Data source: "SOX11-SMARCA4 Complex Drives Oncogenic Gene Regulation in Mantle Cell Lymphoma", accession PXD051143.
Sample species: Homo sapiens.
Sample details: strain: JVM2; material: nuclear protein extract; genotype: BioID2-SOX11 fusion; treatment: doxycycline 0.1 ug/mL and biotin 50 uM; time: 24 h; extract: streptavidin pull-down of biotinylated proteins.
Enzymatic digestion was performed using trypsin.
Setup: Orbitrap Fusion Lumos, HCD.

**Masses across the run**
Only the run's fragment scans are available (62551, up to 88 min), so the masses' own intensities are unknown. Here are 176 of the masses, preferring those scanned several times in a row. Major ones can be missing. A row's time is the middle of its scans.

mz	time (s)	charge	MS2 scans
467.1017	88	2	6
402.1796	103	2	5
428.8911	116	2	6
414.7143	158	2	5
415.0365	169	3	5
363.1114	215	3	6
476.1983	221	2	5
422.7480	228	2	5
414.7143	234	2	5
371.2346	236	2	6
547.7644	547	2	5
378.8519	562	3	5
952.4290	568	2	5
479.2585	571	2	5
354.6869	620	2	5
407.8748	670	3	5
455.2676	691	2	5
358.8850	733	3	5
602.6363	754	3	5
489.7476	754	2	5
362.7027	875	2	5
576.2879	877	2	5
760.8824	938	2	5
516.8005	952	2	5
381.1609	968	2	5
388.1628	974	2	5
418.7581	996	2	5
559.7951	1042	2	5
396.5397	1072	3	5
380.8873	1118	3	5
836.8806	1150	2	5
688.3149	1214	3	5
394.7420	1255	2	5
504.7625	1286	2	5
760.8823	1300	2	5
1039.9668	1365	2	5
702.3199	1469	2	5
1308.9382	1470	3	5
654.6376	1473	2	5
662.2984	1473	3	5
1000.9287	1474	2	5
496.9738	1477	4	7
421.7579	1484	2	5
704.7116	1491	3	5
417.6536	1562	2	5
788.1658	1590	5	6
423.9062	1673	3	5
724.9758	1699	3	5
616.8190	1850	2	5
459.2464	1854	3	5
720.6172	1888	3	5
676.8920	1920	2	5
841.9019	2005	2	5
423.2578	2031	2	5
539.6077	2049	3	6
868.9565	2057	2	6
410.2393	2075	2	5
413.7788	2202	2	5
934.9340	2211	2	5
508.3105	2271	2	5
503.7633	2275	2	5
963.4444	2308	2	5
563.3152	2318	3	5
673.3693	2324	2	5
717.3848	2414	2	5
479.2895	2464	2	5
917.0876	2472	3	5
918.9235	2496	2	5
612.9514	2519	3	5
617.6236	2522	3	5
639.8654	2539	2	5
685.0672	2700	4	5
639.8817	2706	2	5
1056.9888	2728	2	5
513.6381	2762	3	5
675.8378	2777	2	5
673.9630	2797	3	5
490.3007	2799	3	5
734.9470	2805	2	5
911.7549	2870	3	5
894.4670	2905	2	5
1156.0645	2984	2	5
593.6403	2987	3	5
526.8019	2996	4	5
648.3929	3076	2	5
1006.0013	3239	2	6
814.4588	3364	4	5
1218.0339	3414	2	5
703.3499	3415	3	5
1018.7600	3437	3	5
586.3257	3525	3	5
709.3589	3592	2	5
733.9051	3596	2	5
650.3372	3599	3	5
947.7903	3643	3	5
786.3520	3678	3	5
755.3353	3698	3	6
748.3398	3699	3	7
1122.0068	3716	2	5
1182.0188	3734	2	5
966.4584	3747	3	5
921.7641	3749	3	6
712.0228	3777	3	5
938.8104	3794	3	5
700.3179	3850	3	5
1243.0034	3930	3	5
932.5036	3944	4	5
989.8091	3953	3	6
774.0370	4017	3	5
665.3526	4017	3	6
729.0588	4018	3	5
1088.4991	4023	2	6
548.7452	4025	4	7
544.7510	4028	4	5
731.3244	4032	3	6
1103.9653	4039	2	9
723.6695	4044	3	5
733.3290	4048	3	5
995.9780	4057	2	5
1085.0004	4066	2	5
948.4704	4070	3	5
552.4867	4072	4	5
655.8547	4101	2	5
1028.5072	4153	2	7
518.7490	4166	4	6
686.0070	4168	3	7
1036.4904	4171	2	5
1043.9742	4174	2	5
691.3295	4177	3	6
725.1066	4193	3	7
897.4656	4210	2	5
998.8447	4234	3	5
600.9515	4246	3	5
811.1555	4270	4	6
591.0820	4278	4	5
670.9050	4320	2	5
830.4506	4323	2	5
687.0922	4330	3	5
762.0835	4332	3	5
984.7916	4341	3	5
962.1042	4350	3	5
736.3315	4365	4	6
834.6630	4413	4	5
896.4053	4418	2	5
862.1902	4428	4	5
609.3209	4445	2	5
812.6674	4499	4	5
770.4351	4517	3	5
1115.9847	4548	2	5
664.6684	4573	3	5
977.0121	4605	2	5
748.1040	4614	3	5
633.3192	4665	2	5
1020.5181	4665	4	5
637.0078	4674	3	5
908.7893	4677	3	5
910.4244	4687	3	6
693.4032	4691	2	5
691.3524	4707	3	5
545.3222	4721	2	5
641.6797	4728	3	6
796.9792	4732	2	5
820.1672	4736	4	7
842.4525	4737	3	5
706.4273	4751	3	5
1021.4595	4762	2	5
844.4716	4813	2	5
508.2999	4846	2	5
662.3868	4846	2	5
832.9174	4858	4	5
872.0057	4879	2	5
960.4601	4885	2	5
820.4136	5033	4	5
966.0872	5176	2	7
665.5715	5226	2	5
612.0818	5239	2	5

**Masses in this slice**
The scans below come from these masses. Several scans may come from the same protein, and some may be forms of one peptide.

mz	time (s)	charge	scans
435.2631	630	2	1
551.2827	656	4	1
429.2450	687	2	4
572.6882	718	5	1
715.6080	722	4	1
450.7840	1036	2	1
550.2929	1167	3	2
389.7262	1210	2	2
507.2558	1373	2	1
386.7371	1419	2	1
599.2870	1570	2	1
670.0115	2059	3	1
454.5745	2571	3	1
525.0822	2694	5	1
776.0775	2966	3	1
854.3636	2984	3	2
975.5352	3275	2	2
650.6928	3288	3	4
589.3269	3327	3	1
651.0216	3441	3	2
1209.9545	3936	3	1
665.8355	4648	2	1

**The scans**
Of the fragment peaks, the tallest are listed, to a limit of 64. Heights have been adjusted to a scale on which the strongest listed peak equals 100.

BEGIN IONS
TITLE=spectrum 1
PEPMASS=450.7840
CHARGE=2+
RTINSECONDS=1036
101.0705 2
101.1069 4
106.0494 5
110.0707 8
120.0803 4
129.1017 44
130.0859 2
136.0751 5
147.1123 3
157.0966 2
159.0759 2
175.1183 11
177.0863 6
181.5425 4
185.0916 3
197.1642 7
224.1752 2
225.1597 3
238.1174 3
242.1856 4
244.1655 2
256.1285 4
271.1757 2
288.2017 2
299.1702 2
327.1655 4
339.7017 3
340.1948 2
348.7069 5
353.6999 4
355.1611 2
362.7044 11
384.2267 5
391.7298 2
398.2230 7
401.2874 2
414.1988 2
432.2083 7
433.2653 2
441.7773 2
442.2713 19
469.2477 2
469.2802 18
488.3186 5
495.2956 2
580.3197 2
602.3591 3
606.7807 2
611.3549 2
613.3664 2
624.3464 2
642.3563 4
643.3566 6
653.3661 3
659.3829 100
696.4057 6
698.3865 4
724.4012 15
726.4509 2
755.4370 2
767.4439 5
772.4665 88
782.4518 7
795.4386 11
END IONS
Best hit: KLGNSLLR
Confidence in the match: 0.99
Protein: Nuclear mitotic apparatus protein 1 (NUMA1, Q14980)
Peak labels:
m/z 101.1069: a1
m/z 175.1183: y1
m/z 224.1752: b2-H2O
m/z 225.1597: b2-NH3
m/z 242.1856: b2
m/z 271.1757: y2-NH3
m/z 288.2017: y2
m/z 401.2874: y3
m/z 441.7773: prec-H2O^2
m/z 442.2713: prec-NH3^2
m/z 488.3186: y4
m/z 602.3591: y5
m/z 613.3664: b6
m/z 642.3563: y6-NH3
m/z 659.3829: y6
m/z 726.4509: b7
m/z 755.4370: y7-NH3
m/z 772.4665: y7

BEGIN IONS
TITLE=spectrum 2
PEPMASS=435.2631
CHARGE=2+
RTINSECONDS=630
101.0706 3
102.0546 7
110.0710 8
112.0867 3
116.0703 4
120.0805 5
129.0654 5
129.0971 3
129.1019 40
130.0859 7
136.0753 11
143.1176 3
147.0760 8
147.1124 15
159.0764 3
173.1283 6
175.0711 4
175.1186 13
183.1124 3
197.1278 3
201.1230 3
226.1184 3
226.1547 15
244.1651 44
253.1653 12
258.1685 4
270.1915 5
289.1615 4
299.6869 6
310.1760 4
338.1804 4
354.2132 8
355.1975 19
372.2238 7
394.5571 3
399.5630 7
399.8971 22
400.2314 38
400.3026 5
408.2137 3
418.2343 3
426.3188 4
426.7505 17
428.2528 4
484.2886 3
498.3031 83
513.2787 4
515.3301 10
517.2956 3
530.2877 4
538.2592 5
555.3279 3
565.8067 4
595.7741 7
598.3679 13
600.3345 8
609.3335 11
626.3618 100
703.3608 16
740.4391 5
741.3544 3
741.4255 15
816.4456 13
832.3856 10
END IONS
Best hit: LRLDQPK
Confidence in the match: 0.98
Protein: RNA-binding protein 15 (RBM15, Q96T37) (or a close relative)
Peak labels:
m/z 101.0706: imm(Q)
m/z 112.0867: imm(R-NH3)
m/z 129.1019: y1-H2O
m/z 130.0859: y1-NH3
m/z 147.1124: y1
m/z 226.1184: internal QP
m/z 226.1547: y2-H2O
m/z 244.1651: y2
m/z 253.1653: b2-NH3
m/z 270.1915: b2
m/z 354.2132: y3-H2O
m/z 355.1975: y3-NH3
m/z 372.2238: y3
m/z 426.7505: prec-NH3^2
m/z 498.3031: b4
m/z 513.2787: internal RLDQ
m/z 598.3679: a5
m/z 600.3345: y5
m/z 609.3335: b5-NH3
m/z 626.3618: b5

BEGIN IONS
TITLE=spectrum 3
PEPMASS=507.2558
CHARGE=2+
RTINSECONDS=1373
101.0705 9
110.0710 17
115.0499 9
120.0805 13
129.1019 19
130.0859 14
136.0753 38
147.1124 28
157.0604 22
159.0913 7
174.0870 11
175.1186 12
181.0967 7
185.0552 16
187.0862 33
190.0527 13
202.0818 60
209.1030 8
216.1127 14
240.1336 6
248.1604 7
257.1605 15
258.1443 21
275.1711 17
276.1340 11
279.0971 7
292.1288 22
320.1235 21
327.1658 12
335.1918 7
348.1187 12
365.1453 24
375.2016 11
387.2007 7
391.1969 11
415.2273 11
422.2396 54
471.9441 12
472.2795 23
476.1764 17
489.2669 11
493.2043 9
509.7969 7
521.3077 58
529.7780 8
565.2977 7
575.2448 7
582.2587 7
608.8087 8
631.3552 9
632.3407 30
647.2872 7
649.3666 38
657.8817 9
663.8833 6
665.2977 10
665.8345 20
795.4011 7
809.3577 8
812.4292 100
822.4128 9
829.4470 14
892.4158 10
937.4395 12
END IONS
Best hit: SNYQVFQK
Confidence in the match: 0.99
Protein: Mediator of RNA polymerase II transcription subunit 27 (MED27, Q6P2C8)
Peak labels:
m/z 101.0705: imm(Q)
m/z 120.0805: imm(F)
m/z 129.1019: y1-H2O
m/z 130.0859: y1-NH3
m/z 136.0753: imm(Y)
m/z 147.1124: y1
m/z 174.0870: a2
m/z 185.0552: b2-NH3
m/z 202.0818: b2
m/z 257.1605: y2-H2O
m/z 258.1443: y2-NH3
m/z 275.1711: y2
m/z 276.1340: internal FQ
m/z 292.1288: internal YQ
m/z 348.1187: b3-NH3
m/z 365.1453: b3
m/z 375.2016: internal QVF
m/z 391.1969: internal YQV
m/z 422.2396: y3
m/z 476.1764: b4-NH3
m/z 493.2043: b4
m/z 521.3077: y4
m/z 575.2448: b5-NH3
m/z 632.3407: y5-NH3
m/z 649.3666: y5
m/z 795.4011: y6-NH3
m/z 812.4292: y6

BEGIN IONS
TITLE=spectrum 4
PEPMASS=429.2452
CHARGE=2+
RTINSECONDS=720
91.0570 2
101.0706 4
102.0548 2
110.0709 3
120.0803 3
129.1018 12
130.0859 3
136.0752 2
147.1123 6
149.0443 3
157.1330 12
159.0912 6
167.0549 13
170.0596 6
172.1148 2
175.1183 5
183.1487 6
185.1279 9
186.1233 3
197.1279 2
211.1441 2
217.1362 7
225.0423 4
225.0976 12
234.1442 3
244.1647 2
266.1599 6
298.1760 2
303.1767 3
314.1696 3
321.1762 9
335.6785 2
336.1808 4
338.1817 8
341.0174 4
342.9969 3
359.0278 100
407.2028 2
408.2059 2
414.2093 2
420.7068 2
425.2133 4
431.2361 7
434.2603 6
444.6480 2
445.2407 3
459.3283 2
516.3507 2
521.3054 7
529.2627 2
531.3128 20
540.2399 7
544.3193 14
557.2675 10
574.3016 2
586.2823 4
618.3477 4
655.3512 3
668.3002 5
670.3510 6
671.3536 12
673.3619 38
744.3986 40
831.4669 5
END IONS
Best hit: IAELQQR
Confidence in the match: 0.99
Protein: Nuclear mitotic apparatus protein 1 (NUMA1, Q14980) (or a close relative)
Peak labels:
m/z 101.0706: imm(Q)
m/z 102.0548: imm(E)
m/z 157.1330: a2
m/z 175.1183: y1
m/z 185.1279: b2
m/z 303.1767: y2
m/z 314.1696: b3
m/z 414.2093: y3-NH3
m/z 431.2361: y3
m/z 544.3193: y4
m/z 655.3512: y5-H2O
m/z 673.3619: y5
m/z 744.3986: y6
Probable co-eluting peptide: SHISDQSPLSSK (3+, m/z 429.22): y1 147.1123, b2 225.0976, y2 234.1442, y3 321.1762, b3 338.1817, b4 425.2133, y4 434.2603, y5 531.3128, b5 540.2399, y6 618.3477, b6 668.3002

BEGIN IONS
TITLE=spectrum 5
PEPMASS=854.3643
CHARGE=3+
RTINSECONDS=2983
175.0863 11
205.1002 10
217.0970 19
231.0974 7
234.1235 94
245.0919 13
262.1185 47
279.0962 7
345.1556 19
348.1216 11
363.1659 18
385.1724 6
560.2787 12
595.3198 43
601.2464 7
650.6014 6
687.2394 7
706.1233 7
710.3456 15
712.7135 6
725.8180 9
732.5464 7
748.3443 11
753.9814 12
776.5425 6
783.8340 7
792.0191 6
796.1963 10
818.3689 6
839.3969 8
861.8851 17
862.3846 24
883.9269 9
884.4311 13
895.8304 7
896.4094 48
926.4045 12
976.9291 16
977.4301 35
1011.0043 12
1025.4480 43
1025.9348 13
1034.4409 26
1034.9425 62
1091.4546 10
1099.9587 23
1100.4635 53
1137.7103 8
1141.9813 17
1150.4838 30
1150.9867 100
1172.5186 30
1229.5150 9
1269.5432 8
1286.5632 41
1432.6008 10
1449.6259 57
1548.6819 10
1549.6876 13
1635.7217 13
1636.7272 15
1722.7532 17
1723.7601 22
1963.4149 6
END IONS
Best hit: NFTMDTESSVYNFEGEDYREK
Confidence in the match: 0.99
Protein: SWI/SNF-related matrix-associated actin-dependent regulator of chromatin subfamily A member 5 (SMARCA5, O60264)
Peak labels:
m/z 231.0974: internal TE
m/z 234.1235: a2
m/z 245.0919: b2-NH3
m/z 262.1185: b2
m/z 279.0962: internal DY
m/z 345.1556: b3-H2O
m/z 348.1216: internal TMD
m/z 363.1659: b3
m/z 595.3198: y4
m/z 710.3456: y5
m/z 818.3689: y13^2
m/z 861.8851: y14^2
m/z 862.3846: y14^2 isotope
m/z 896.4094: y7
m/z 926.4045: y15^2
m/z 976.9291: y16^2
m/z 977.4301: y16^2 isotope
m/z 1025.4480: y8
m/z 1025.9348: y17-NH3^2
m/z 1034.4409: y17^2
m/z 1034.9425: y17^2 isotope
m/z 1091.4546: y18-NH3^2
m/z 1099.9587: y18^2
m/z 1100.4635: y18^2 isotope
m/z 1141.9813: y19-NH3^2
m/z 1150.4838: y19^2
m/z 1172.5186: y9
m/z 1269.5432: y10-NH3
m/z 1286.5632: y10
m/z 1432.6008: y11-NH3
m/z 1449.6259: y11
m/z 1548.6819: y12
m/z 1549.6876: y12 isotope
m/z 1635.7217: y13
m/z 1636.7272: y13 isotope
m/z 1722.7532: y14
m/z 1723.7601: y14 isotope

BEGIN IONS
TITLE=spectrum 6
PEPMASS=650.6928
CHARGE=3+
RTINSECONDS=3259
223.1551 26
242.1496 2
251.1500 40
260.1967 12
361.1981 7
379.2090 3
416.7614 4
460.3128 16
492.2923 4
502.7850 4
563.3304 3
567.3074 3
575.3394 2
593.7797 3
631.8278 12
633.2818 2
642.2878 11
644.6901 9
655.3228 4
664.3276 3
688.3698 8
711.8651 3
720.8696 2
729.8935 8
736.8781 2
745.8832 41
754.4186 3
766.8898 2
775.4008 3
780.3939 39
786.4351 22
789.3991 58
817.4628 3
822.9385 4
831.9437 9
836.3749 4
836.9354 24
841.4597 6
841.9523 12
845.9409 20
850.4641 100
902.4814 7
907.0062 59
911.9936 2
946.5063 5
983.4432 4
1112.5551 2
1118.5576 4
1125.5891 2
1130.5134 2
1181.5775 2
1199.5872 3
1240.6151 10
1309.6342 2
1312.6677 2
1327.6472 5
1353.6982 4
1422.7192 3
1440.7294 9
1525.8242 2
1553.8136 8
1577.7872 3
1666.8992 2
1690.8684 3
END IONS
Best hit: HLQLAIRGDEELDSLIK
Confidence in the match: 0.99
Protein: Histone H2A.Z (H2AZ1, P0C0S5) (or a close relative)
Peak labels:
m/z 223.1551: a2
m/z 242.1496: internal LQ
m/z 251.1500: b2
m/z 260.1967: y2
m/z 361.1981: b3-H2O
m/z 379.2090: b3
m/z 416.7614: b7^2
m/z 460.3128: y4
m/z 492.2923: b4
m/z 502.7850: b9^2
m/z 563.3304: b5
m/z 567.3074: b10^2
m/z 575.3394: y5
m/z 631.8278: b11^2
m/z 644.6901: prec-H2O^3
m/z 688.3698: b12^2
m/z 729.8935: y13^2
m/z 736.8781: b13-H2O^2
m/z 745.8832: b13^2
m/z 780.3939: b14-H2O^2
m/z 786.4351: y14^2
m/z 789.3991: b14^2
m/z 817.4628: y7
m/z 836.9354: b15-H2O^2
m/z 841.4597: y15-H2O^2
m/z 841.9523: y15-NH3^2
m/z 845.9409: b15^2
m/z 850.4641: y15^2
m/z 902.4814: b16^2
m/z 907.0062: y16^2
m/z 946.5063: y8
m/z 1118.5576: y10
m/z 1577.7872: b14
m/z 1690.8684: b15

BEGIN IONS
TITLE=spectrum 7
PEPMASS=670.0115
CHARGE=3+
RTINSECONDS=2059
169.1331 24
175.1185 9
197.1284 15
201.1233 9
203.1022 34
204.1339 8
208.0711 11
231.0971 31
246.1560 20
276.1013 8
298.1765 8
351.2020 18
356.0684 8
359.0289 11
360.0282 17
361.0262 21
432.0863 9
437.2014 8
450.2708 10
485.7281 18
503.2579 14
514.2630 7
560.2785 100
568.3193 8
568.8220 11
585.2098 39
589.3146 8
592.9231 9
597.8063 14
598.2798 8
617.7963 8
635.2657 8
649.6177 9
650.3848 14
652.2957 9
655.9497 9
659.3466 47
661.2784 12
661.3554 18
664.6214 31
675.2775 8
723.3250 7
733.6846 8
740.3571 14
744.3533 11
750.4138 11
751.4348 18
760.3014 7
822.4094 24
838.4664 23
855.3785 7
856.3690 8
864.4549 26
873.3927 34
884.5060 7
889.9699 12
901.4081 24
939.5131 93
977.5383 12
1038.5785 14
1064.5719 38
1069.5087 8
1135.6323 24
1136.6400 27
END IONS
Best hit: TEEKQQEPVTSTSLVFGK
Confidence in the match: 0.99
Protein: Nuclear pore complex protein Nup153 (NUP153, P49790)
Peak labels:
m/z 203.1022: a2
m/z 204.1339: y2
m/z 231.0971: b2
m/z 298.1765: internal PVT
m/z 351.2020: y3
m/z 437.2014: b7^2
m/z 450.2708: y4
m/z 485.7281: b8^2
m/z 514.2630: internal EKQQ
m/z 568.3193: y11^2
m/z 598.2798: b5-H2O
m/z 650.3848: y6
m/z 744.3533: b6
m/z 751.4348: y7
m/z 838.4664: y8
m/z 855.3785: b7-H2O
m/z 856.3690: b7-NH3
m/z 873.3927: b7
m/z 939.5131: y9
m/z 1038.5785: y10
m/z 1069.5087: b9
m/z 1135.6323: y11
m/z 1136.6400: y11 isotope

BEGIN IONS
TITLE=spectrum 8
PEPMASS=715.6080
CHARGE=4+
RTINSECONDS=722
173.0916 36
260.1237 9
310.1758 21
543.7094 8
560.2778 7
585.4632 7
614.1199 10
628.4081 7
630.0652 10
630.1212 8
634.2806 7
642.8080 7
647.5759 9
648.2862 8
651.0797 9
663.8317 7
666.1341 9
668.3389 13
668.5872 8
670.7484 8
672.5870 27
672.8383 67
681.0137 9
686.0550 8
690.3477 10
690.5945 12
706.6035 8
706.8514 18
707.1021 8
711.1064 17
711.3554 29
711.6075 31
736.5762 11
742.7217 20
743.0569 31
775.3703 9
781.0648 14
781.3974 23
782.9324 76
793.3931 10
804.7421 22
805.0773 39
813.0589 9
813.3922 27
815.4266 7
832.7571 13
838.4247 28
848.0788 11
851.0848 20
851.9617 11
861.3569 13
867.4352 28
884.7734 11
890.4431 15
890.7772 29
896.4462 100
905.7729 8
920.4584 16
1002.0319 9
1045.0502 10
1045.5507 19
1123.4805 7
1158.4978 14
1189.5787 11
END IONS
Best hit: TASSTADHSATQHPTQPHRPSQLIYK
Confidence in the match: 0.90
Protein: Zinc finger protein 592 (ZNF592, Q92610)
Peak labels:
m/z 173.0916: b2
m/z 260.1237: b3
m/z 310.1758: y2
m/z 648.2862: b13^2
m/z 672.5870: y24^4
m/z 672.8383: y24^4 isotope
m/z 690.3477: y25^4
m/z 690.5945: y25^4 isotope
m/z 711.1064: prec-H2O^4
m/z 711.3554: prec-NH3^4
m/z 711.6075: prec-NH3^4 isotope
m/z 742.7217: y19^3
m/z 743.0569: y19^3 isotope
m/z 775.3703: b22^3
m/z 781.0648: y20^3
m/z 781.3974: y20^3 isotope
m/z 782.9324: y13^2
m/z 804.7421: y21^3
m/z 805.0773: y21^3 isotope
m/z 813.0589: b23^3
m/z 838.4247: y22^3
m/z 867.4352: y23^3
m/z 896.4462: y24^3
m/z 1045.0502: y18^2
m/z 1045.5507: y18^2 isotope
m/z 1158.4978: b12

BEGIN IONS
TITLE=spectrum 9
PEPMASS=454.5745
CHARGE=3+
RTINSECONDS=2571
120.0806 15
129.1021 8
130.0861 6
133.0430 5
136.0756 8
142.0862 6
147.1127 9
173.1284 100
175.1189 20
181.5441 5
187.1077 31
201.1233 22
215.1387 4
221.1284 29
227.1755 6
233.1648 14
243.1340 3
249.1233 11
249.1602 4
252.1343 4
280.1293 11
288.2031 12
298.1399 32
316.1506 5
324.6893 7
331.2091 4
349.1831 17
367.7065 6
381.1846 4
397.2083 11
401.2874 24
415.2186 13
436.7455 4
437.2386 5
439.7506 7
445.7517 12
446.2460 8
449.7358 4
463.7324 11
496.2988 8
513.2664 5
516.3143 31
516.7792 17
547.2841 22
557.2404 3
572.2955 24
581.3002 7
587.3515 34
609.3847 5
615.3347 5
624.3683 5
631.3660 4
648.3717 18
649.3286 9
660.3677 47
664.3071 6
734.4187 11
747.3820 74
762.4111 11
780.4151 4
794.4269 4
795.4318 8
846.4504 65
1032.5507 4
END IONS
Best hit: SLEK(+58.01)VC(+57.02)ADLIR
Confidence in the match: 0.75
Protein: Small ribosomal subunit protein uS10 (RPS20, P60866), if the peptide is right
Peak labels:
m/z 133.0430: imm(C(cam))
m/z 173.1284: a2
m/z 175.1189: y1
m/z 201.1233: b2
m/z 215.1387: internal LE-CO
m/z 227.1755: internal LI
m/z 243.1340: internal LE
m/z 288.2031: y2
m/z 298.1399: internal EK(+58.01)-H2O
m/z 316.1506: internal EK(+58.01)
m/z 401.2874: y3
m/z 415.2186: y7-NH3^2
m/z 516.3143: y4
m/z 516.7792: y8^2
m/z 572.2955: y9-H2O^2
m/z 581.3002: y9^2
m/z 587.3515: y5
m/z 615.3347: b5
m/z 747.3820: y6
m/z 846.4504: y7
m/z 1032.5507: y8

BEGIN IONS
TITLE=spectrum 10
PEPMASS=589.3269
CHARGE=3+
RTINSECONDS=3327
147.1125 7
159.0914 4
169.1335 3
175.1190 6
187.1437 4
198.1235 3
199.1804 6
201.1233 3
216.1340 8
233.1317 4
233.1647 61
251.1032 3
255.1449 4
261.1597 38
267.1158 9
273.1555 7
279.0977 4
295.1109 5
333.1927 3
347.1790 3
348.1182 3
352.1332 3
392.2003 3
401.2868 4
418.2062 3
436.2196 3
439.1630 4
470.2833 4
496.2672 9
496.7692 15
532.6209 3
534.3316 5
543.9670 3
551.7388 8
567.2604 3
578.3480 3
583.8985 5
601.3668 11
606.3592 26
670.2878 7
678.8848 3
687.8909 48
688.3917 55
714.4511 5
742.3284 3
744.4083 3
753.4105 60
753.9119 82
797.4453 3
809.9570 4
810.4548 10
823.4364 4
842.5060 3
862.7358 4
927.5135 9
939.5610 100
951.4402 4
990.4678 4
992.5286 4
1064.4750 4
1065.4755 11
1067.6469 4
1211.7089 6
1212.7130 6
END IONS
Best hit: FLMYGSKPQIAEIIR
Confidence in the match: 0.99
Protein: Pumilio homolog 3 (PUM3, Q15397)
Peak labels:
m/z 175.1190: y1
m/z 198.1235: internal SK-H2O
m/z 216.1340: internal SK
m/z 233.1647: a2
m/z 255.1449: internal GSK-H2O
m/z 261.1597: b2
m/z 267.1158: internal MY-CO
m/z 273.1555: internal GSK
m/z 295.1109: internal MY
m/z 352.1332: internal MYG
m/z 392.2003: b3
m/z 401.2868: y3
m/z 436.2196: internal YGSK
m/z 439.1630: internal MYGS
m/z 470.2833: y8^2
m/z 534.3316: y9^2
m/z 601.3668: y5
m/z 606.3592: y11^2
m/z 678.8848: y12-H2O^2
m/z 687.8909: y12^2
m/z 688.3917: y12^2 isotope
m/z 714.4511: y6
m/z 744.4083: y13-H2O^2
m/z 753.4105: y13^2
m/z 753.9119: y13^2 isotope
m/z 809.9570: y14^2
m/z 842.5060: y7
m/z 939.5610: y8
m/z 1067.6469: y9
m/z 1211.7089: y11
m/z 1212.7130: y11 isotope

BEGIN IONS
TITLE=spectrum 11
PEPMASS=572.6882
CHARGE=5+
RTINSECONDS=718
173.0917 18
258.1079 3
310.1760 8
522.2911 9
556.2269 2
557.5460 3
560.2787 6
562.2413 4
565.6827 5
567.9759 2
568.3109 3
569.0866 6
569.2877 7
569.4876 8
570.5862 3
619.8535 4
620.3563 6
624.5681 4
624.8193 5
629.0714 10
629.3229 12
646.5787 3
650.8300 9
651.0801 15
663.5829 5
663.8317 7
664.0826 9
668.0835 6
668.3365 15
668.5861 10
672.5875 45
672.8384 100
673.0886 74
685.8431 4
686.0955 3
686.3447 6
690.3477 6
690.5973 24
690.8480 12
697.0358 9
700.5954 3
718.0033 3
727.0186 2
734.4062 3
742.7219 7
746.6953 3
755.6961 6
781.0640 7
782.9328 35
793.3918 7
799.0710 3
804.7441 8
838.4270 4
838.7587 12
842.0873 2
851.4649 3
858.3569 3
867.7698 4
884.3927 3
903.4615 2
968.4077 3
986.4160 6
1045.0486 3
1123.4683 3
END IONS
Same neutral mass as scan 8, in a different charge state and at about the same time. Recurring here: that scan's b2, y2, y13^2, y18^2, y19^3, y20^3, y21^3 and y22^3.
Best hit: TASSTADHSATQHPTQPHRPSQLIYK
Confidence in the match: 0.90
Protein: Zinc finger protein 592 (ZNF592, Q92610)
Peak labels:
m/z 173.0917: b2
m/z 310.1760: y2
m/z 522.2911: y13^3
m/z 567.9759: y14^3
m/z 568.3109: y14^3 isotope
m/z 569.0866: prec-H2O^5
m/z 569.2877: prec-NH3^5
m/z 569.4876: prec-NH3^5 isotope
m/z 619.8535: y10^2
m/z 620.3563: y10^2 isotope
m/z 697.0358: y18^3
m/z 734.4062: y12^2
m/z 742.7219: y19^3
m/z 781.0640: y20^3
m/z 782.9328: y13^2
m/z 804.7441: y21^3
m/z 838.4270: y22^3
m/z 838.7587: y22^3 isotope
m/z 851.4649: y14^2
m/z 858.3569: b9
m/z 1045.0486: y18^2

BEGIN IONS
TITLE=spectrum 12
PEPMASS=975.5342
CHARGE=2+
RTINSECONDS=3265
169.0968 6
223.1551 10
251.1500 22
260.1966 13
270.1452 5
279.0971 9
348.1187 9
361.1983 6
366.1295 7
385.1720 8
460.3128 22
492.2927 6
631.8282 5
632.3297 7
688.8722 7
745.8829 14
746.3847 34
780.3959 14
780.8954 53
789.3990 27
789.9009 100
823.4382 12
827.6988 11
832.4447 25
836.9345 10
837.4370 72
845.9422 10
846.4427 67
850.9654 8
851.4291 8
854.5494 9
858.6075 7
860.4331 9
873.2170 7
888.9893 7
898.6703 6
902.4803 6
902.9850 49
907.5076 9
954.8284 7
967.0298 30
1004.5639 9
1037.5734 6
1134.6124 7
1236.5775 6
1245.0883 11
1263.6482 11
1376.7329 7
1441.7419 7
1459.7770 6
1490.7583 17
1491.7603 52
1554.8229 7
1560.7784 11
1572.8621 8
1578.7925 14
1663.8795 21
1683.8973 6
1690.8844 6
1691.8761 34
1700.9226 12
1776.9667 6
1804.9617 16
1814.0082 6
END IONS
Same neutral mass as scan 6, in a different charge state and at about the same time. Shared peaks include scan 6's b11^2, b13^2, b14^2, b15, b15^2, b16^2, y2 and y4.
Best hit: HLQLAIRGDEELDSLIK
Confidence in the match: 0.99
Protein: Histone H2A.Z (H2AZ1, P0C0S5) (or a close relative)
Peak labels:
m/z 223.1551: a2
m/z 251.1500: b2
m/z 260.1966: y2
m/z 361.1983: b3-H2O
m/z 460.3128: y4
m/z 492.2927: b4
m/z 631.8282: b11^2
m/z 632.3297: b11^2 isotope
m/z 745.8829: b13^2
m/z 780.3959: b14-H2O^2
m/z 789.3990: b14^2
m/z 836.9345: b15-H2O^2
m/z 845.9422: b15^2
m/z 902.4803: b16^2
m/z 967.0298: prec-NH3^2
m/z 1004.5639: b9
m/z 1441.7419: y13-NH3
m/z 1490.7583: b13
m/z 1554.8229: y14-NH3
m/z 1690.8844: b15

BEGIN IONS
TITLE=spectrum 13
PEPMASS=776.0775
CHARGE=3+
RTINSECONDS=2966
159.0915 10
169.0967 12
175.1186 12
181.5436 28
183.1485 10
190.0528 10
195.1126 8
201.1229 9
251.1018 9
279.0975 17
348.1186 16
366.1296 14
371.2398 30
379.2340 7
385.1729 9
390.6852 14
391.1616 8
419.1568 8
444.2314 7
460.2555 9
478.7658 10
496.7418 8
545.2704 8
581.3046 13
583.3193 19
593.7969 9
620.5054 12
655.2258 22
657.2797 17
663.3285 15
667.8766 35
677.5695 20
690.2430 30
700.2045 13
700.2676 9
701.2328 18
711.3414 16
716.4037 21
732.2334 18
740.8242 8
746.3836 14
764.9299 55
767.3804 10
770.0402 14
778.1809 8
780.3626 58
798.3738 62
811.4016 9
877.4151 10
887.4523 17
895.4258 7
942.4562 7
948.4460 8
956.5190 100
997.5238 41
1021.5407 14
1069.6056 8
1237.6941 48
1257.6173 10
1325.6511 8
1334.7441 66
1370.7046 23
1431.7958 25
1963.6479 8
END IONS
Best hit: HGLTSGSASPPPPALPLYPDPVR
Confidence in the match: 0.99
Protein: Zinc finger protein 592 (ZNF592, Q92610)
Peak labels:
m/z 169.0967: internal PA
m/z 175.1186: y1
m/z 195.1126: internal PP
m/z 371.2398: y3
m/z 379.2340: internal PPAL
m/z 390.6852: b9-H2O^2
m/z 460.2555: internal PPPPA
m/z 478.7658: y8^2
m/z 496.7418: b11^2
m/z 545.2704: b12^2
m/z 583.3193: y5
m/z 593.7969: b13^2
m/z 667.8766: y12^2
m/z 711.3414: b8
m/z 716.4037: y13^2
m/z 746.3836: y6
m/z 764.9299: y14^2
m/z 780.3626: b9-H2O
m/z 798.3738: b9
m/z 877.4151: b10-H2O
m/z 895.4258: b10
m/z 956.5190: y8
m/z 1069.6056: y9
m/z 1237.6941: y11
m/z 1257.6173: b14
m/z 1334.7441: y12
m/z 1370.7046: b15
m/z 1431.7958: y13

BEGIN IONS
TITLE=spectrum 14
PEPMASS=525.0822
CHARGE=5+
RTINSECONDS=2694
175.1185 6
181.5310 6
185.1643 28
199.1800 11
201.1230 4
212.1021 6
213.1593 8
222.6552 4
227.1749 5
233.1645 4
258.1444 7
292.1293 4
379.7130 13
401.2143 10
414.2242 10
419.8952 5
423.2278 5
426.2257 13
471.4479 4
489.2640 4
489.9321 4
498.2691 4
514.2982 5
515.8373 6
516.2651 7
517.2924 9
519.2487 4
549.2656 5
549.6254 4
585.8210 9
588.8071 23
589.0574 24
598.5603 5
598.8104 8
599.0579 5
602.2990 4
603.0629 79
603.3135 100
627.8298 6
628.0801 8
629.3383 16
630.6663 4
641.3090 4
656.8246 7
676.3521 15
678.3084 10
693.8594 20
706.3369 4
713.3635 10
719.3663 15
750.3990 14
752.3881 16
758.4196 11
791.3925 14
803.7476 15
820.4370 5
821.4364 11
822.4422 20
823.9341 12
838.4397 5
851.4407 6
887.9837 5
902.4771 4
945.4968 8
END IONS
Best hit: IVGPVEHDKFIESHALEFELRR
Confidence in the match: 0.99
Protein: Transcriptional adapter 2-alpha (TADA2A, O75478)
Peak labels:
m/z 175.1185: y1
m/z 185.1643: a2
m/z 213.1593: b2
m/z 222.6552: y3^2
m/z 419.8952: y10^3
m/z 517.2924: y8^2
m/z 549.6254: y13^3
m/z 585.8210: y9^2
m/z 629.3383: y10^2
m/z 630.6663: y15^3
m/z 676.3521: y16^3
m/z 693.8594: y11^2
m/z 719.3663: y17^3
m/z 750.3990: y12^2
m/z 752.3881: y18^3
m/z 803.7476: y20^3
m/z 823.9341: y13^2
m/z 887.9837: y14^2
m/z 945.4968: y15^2

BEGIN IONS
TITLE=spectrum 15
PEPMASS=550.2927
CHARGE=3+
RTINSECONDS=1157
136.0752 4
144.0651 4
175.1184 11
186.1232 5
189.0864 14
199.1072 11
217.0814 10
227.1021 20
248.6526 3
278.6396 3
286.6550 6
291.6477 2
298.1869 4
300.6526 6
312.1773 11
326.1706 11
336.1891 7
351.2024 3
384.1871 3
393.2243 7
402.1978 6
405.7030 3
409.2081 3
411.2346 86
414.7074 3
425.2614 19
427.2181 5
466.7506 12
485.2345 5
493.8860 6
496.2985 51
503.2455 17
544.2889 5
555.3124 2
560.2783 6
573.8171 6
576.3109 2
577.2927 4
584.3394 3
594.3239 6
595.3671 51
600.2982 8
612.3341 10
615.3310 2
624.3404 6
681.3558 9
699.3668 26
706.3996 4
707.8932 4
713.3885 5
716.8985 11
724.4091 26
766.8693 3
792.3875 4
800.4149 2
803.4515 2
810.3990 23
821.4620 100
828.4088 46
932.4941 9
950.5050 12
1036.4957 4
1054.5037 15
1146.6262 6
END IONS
Best hit: DTGKTPVEPEVAIHR
Confidence in the match: 0.99
Protein: Small ribosomal subunit protein uS10 (RPS20, P60866)
Peak labels:
m/z 175.1184: y1
m/z 186.1232: internal GK
m/z 189.0864: a2
m/z 199.1072: internal TP
m/z 217.0814: b2
m/z 227.1021: internal EP
m/z 248.6526: y4^2
m/z 291.6477: b6-H2O^2
m/z 298.1869: y5^2
m/z 300.6526: b6^2
m/z 312.1773: y2
m/z 326.1706: internal PVE
m/z 384.1871: b4-H2O
m/z 402.1978: b4
m/z 405.7030: b8-H2O^2
m/z 411.2346: y7^2
m/z 414.7074: b8^2
m/z 425.2614: y3
m/z 427.2181: internal TPVE
m/z 466.7506: y8-H2O^2
m/z 485.2345: b5-H2O
m/z 496.2985: y4
m/z 503.2455: b5
m/z 544.2889: prec-H2O^3
m/z 573.8171: y10^2
m/z 577.2927: b11^2
m/z 595.3671: y5
m/z 600.2982: b6
m/z 615.3310: y11-H2O^2
m/z 624.3404: y11^2
m/z 681.3558: b7-H2O
m/z 699.3668: b7
m/z 706.3996: y6-H2O
m/z 707.8932: y13-H2O^2
m/z 716.8985: y13^2
m/z 724.4091: y6
m/z 800.4149: a8
m/z 803.4515: y7-H2O
m/z 810.3990: b8-H2O
m/z 821.4620: y7
m/z 828.4088: b8
m/z 932.4941: y8-H2O
m/z 950.5050: y8
m/z 1036.4957: b10-H2O
m/z 1054.5037: b10
m/z 1146.6262: y10

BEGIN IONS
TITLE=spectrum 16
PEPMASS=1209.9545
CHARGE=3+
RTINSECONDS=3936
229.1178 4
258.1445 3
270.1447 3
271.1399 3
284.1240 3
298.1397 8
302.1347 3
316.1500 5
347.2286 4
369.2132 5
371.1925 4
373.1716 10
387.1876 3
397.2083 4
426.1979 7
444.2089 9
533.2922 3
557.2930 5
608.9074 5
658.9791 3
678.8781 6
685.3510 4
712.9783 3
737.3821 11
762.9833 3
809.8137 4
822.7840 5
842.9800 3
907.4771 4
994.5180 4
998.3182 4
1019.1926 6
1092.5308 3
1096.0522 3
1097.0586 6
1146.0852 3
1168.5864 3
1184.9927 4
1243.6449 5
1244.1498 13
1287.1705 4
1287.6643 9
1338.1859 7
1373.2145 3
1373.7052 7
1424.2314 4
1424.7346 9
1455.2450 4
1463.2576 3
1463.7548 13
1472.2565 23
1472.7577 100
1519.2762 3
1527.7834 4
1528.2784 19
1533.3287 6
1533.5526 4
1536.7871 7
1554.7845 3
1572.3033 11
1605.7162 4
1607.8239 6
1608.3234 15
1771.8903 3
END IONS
Best hit: IDSVAAQPTATSPVVYTRPAISSFSSSGIGFGESLK
Confidence in the match: 0.90
Protein: Nuclear pore complex protein Nup153 (NUP153, P49790)
Peak labels:
m/z 229.1178: b2
m/z 258.1445: y5-H2O^2
m/z 270.1447: internal PTA
m/z 271.1399: internal AAQ
m/z 284.1240: internal DSV-H2O
m/z 298.1397: b3-H2O
m/z 302.1347: internal DSV
m/z 316.1500: b3
m/z 347.2286: y3
m/z 369.2132: internal PAIS
m/z 371.1925: internal PTAT
m/z 373.1716: internal DSVA
m/z 387.1876: internal GESL
m/z 397.2083: b4-H2O
m/z 533.2922: y5
m/z 557.2930: b6
m/z 685.3510: b7
m/z 737.3821: y7
m/z 994.5180: y10
m/z 1096.0522: y21^2
m/z 1168.5864: y12
m/z 1243.6449: y24^2
m/z 1244.1498: y24^2 isotope
m/z 1287.1705: y25^2
m/z 1287.6643: y25^2 isotope
m/z 1373.2145: y27^2
m/z 1373.7052: y27^2 isotope
m/z 1463.2576: y29-H2O^2
m/z 1463.7548: y29-NH3^2
m/z 1472.2565: y29^2
m/z 1527.7834: y30-NH3^2

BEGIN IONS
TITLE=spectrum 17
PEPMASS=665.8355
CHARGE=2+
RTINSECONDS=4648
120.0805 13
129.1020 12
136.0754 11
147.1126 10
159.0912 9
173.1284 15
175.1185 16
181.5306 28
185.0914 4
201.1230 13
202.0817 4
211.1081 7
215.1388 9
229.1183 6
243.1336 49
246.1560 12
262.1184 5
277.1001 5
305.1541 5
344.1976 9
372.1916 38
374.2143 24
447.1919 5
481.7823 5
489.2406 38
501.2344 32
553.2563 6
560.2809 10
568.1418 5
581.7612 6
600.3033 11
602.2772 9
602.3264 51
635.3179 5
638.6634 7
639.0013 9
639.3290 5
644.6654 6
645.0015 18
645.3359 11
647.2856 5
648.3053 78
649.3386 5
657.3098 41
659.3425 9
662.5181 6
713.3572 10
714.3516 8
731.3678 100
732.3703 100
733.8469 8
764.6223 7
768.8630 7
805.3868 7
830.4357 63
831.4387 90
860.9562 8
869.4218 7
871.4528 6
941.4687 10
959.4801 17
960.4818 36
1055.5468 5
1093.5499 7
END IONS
Best hit: (-17.03)-QFLEVELDQAR
Confidence in the match: 0.99
Protein: Nuclear mitotic apparatus protein 1 (NUMA1, Q14980)
Peak labels:
m/z 120.0805: imm(F)
m/z 175.1185: y1
m/z 201.1230: internal EV-CO
m/z 211.1081: internal EV-H2O
m/z 215.1388: internal LE-CO
m/z 229.1183: internal EV
m/z 243.1336: internal LE
m/z 246.1560: y2
m/z 344.1976: a3
m/z 372.1916: b3
m/z 374.2143: y3
m/z 489.2406: y4
m/z 501.2344: b4
m/z 600.3033: b5
m/z 602.3264: y5
m/z 713.3572: y6-H2O
m/z 731.3678: y6
m/z 830.4357: y7
m/z 941.4687: y8-H2O
m/z 959.4801: y8

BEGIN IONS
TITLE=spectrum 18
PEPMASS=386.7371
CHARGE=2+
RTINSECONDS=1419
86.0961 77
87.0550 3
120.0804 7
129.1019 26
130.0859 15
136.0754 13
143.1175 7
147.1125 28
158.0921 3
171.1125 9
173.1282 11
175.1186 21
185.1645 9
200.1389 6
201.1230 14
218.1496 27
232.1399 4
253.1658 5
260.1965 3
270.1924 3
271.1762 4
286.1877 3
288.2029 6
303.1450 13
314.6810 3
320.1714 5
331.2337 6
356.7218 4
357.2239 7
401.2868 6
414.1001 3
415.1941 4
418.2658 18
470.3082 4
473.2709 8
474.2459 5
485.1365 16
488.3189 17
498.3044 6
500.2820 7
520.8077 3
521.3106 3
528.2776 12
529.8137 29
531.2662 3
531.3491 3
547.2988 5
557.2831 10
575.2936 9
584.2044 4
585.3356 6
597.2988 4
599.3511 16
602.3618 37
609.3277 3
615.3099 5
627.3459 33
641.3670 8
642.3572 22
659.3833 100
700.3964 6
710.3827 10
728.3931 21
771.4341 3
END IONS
Relative to scan 1, the neutral mass is about 128.09 Da lighter. Shared peaks include scan 1's y1, y2, y3, y4, y5 and y6.
Best hit: LGNSLLR
Confidence in the match: 0.99
Protein: Nuclear mitotic apparatus protein 1 (NUMA1, Q14980)
Peak labels:
m/z 86.0961: imm(L/I)
m/z 87.0550: imm(N)
m/z 143.1175: a2
m/z 158.0921: y1-NH3
m/z 171.1125: b2
m/z 173.1282: internal SL-CO
m/z 175.1186: y1
m/z 201.1230: internal SL
m/z 270.1924: y2-H2O
m/z 271.1762: y2-NH3
m/z 288.2029: y2
m/z 401.2868: y3
m/z 470.3082: y4-H2O
m/z 488.3189: y4
m/z 585.3356: y5-NH3
m/z 602.3618: y5
m/z 641.3670: y6-H2O
m/z 642.3572: y6-NH3
m/z 659.3833: y6
Probable co-eluting peptide: VLREEISLAK (3+, m/z 386.57): y1 147.1125, y2 218.1496, y3 331.2337, y4 418.2658, b4 498.3044, y5 531.3491, b5 627.3459

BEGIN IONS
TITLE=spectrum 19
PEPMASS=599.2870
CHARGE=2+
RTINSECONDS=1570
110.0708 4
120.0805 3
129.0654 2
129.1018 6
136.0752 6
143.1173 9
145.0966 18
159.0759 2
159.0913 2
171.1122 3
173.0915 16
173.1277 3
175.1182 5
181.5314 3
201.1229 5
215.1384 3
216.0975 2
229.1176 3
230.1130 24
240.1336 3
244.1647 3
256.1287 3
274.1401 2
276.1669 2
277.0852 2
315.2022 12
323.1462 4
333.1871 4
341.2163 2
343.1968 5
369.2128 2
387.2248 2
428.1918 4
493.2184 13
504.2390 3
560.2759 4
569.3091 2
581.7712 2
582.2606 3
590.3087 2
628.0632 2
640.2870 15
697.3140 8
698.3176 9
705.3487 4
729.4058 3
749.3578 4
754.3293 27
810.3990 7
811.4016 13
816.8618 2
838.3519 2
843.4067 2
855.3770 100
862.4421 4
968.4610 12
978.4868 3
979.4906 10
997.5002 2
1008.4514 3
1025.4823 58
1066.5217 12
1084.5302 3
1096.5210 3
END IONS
Best hit: TAGITNFC(+57.02)SAR
Confidence in the match: 0.99
Protein: Transcriptional adapter 2-alpha (TADA2A, O75478)
Peak labels:
m/z 120.0805: imm(F)
m/z 129.0654: internal AG
m/z 143.1173: internal GI-CO
m/z 145.0966: a2
m/z 159.0759: internal SA
m/z 171.1122: internal GI
m/z 173.0915: b2
m/z 175.1182: y1
m/z 215.1384: internal IT
m/z 216.0975: internal TN
m/z 230.1130: b3
m/z 315.2022: a4
m/z 333.1871: y3
m/z 343.1968: b4
m/z 428.1918: y7^2
m/z 493.2184: y4
m/z 504.2390: y9-H2O^2
m/z 640.2870: y5
m/z 705.3487: b7
m/z 754.3293: y6
m/z 838.3519: y7-NH3
m/z 855.3770: y7
m/z 968.4610: y8
m/z 1008.4514: y9-NH3
m/z 1025.4823: y9
m/z 1096.5210: y10

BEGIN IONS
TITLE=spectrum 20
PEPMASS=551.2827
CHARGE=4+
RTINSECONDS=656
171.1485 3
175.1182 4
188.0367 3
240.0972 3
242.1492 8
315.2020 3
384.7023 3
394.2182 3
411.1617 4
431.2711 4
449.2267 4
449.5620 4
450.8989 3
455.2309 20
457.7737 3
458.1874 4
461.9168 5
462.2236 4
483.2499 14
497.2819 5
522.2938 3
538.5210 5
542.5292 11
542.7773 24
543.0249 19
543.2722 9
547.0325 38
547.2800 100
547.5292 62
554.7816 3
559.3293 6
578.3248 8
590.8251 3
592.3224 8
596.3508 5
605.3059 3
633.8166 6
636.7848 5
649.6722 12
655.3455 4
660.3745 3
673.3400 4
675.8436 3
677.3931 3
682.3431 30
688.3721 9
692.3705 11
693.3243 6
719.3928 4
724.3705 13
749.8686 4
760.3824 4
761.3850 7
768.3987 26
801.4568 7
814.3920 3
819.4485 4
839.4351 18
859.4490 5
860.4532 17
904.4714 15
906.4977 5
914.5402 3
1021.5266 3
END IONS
Best hit: RPVSGVGDAPGTSN(+0.98)GATVSSTKR
Confidence in the match: 0.98
Protein: Zinc finger protein 592 (ZNF592, Q92610)
Peak labels:
m/z 175.1182: y1
m/z 384.7023: b8^2
m/z 455.2309: y14^3
m/z 458.1874: internal PGTSN(+0.98)
m/z 497.2819: b5
m/z 554.7816: y11^2
m/z 578.3248: y5
m/z 596.3508: b6
m/z 605.3059: y12^2
m/z 633.8166: y13^2
m/z 673.3400: y14-H2O^2
m/z 677.3931: y6
m/z 682.3431: y14^2
m/z 768.3987: b8
m/z 839.4351: b9
m/z 906.4977: y9
m/z 1021.5266: y10

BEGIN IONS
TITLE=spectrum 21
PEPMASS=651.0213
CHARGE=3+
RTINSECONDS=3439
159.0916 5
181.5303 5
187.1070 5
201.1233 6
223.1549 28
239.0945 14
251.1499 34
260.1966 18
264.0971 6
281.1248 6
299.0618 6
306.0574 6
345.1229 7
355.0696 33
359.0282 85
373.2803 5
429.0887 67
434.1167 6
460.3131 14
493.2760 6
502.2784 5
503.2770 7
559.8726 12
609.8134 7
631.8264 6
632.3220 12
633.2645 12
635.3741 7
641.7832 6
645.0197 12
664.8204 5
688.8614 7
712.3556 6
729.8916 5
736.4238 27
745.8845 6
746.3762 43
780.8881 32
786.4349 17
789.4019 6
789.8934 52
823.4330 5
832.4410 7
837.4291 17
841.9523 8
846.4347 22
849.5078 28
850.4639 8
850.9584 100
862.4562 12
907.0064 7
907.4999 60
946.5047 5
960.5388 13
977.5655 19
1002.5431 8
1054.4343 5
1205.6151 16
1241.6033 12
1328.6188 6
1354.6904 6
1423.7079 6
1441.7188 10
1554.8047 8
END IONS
Compared with scan 6, this peptide measures about 0.99 Da heavier. The peaks in common include that scan's b2, y2, y4, y8, y13^2 and y14^2. Moved by the same mass, divided by the ion's charge: that scan's b4 to 493.2760, b9^2 to 503.2770, b11^2 to 632.3220, b12^2 to 688.8614, b13^2 to 746.3762.
Best hit: HLQ(+0.98)LAIRGDEELDSLIK
Confidence in the match: 0.99
Protein: Histone H2A.Z (H2AZ1, P0C0S5) (or a close relative)
Peak labels:
m/z 201.1233: internal SL
m/z 223.1549: a2
m/z 251.1499: b2
m/z 260.1966: y2
m/z 373.2803: y3
m/z 460.3131: y4
m/z 493.2760: b4
m/z 503.2770: b9^2
m/z 632.3220: b11^2
m/z 645.0197: prec-H2O^3
m/z 688.8614: b12^2
m/z 729.8916: y13^2
m/z 746.3762: b13^2
m/z 780.8881: b14-H2O^2
m/z 786.4349: y14^2
m/z 789.8934: b14^2
m/z 837.4291: b15-H2O^2
m/z 841.9523: y15-H2O^2
m/z 846.4347: b15^2
m/z 850.9584: y15^2
m/z 907.4999: y16^2
m/z 946.5047: y8

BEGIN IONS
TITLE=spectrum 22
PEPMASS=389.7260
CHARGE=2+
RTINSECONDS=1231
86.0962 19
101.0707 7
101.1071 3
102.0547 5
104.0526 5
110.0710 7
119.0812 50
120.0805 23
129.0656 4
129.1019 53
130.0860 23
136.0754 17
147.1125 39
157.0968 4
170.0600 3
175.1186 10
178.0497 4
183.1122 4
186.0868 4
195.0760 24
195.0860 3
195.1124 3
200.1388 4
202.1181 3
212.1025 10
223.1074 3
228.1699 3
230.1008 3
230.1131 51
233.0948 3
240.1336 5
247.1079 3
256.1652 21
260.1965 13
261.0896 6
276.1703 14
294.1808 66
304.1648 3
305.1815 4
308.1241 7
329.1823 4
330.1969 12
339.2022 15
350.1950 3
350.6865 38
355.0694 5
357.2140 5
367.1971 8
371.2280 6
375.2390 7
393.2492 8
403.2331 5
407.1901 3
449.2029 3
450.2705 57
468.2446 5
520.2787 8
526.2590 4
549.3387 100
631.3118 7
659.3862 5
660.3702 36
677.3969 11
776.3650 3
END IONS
Best hit: TQVGVFK
Confidence in the match: 0.99
Protein: Zinc finger protein 592 (ZNF592, Q92610)
Peak labels:
m/z 101.0707: imm(Q)
m/z 101.1071: imm(K)
m/z 120.0805: imm(F)
m/z 129.1019: y1-H2O
m/z 130.0860: y1-NH3
m/z 147.1125: y1
m/z 157.0968: internal VG
m/z 202.1181: a2
m/z 212.1025: b2-H2O
m/z 230.1131: b2
m/z 256.1652: internal VGV
m/z 276.1703: y2-H2O
m/z 294.1808: y2
m/z 304.1648: internal GVF
m/z 329.1823: b3
m/z 339.2022: y6^2
m/z 375.2390: y3-H2O
m/z 393.2492: y3
m/z 403.2331: internal VGVF
m/z 450.2705: y4
m/z 468.2446: b5-NH3
m/z 549.3387: y5
m/z 660.3702: y6-NH3
m/z 677.3969: y6

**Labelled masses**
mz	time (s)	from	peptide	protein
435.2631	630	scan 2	LRLDQPK	RBM15 (or a close relative)
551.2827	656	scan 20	RPVSGVGDAPGTSN(+0.98)GATVSSTKR	ZNF592
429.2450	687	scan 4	IAELQQR	NUMA1 (or a close relative)
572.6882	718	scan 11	TASSTADHSATQHPTQPHRPSQLIYK	ZNF592
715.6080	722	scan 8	TASSTADHSATQHPTQPHRPSQLIYK	ZNF592
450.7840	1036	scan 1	KLGNSLLR	NUMA1
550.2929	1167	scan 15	DTGKTPVEPEVAIHR	RPS20
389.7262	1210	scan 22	TQVGVFK	ZNF592
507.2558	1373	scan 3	SNYQVFQK	MED27
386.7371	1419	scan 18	LGNSLLR	NUMA1
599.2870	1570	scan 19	TAGITNFC(+57.02)SAR	TADA2A
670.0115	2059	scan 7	TEEKQQEPVTSTSLVFGK	NUP153
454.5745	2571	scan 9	SLEK(+58.01)VC(+57.02)ADLIR (uncertain)	RPS20, if the peptide is right
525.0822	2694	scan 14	IVGPVEHDKFIESHALEFELRR	TADA2A
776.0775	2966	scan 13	HGLTSGSASPPPPALPLYPDPVR	ZNF592
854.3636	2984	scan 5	NFTMDTESSVYNFEGEDYREK	SMARCA5
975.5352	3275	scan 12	HLQLAIRGDEELDSLIK	H2AZ1 (or a close relative)
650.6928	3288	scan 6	HLQLAIRGDEELDSLIK	H2AZ1 (or a close relative)
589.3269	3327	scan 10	FLMYGSKPQIAEIIR	PUM3
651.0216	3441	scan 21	HLQ(+0.98)LAIRGDEELDSLIK	H2AZ1 (or a close relative)
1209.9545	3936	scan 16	IDSVAAQPTATSPVVYTRPAISSFSSSGIGFGESLK	NUP153
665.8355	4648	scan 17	(-17.03)-QFLEVELDQAR	NUMA1

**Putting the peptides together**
- Scans 1, 4, 17 and 18: 4 peptides of Nuclear mitotic apparatus protein 1 (NUMA1, Q14980). These scans cover residues 1463-1473, 1920-1926 and 2058-2065 of its 2115 residues. 1 of the peptides could also come from a close relative.
- Scans 7 and 16: 2 peptides of Nuclear pore complex protein Nup153 (NUP153, P49790). These scans cover residues 622-657 and 1103-1120 of its 1475 residues.
- Scans 8, 11, 13, 20 and 22: 4 peptides of Zinc finger protein 592 (ZNF592, Q92610). These scans cover residues 683-705, 838-863, 887-893 and 1097-1119 of its 1267 residues.
- Scans 14 and 19: 2 peptides of Transcriptional adapter 2-alpha (TADA2A, O75478). These scans cover residues 260-281 and 291-301 of its 443 residues.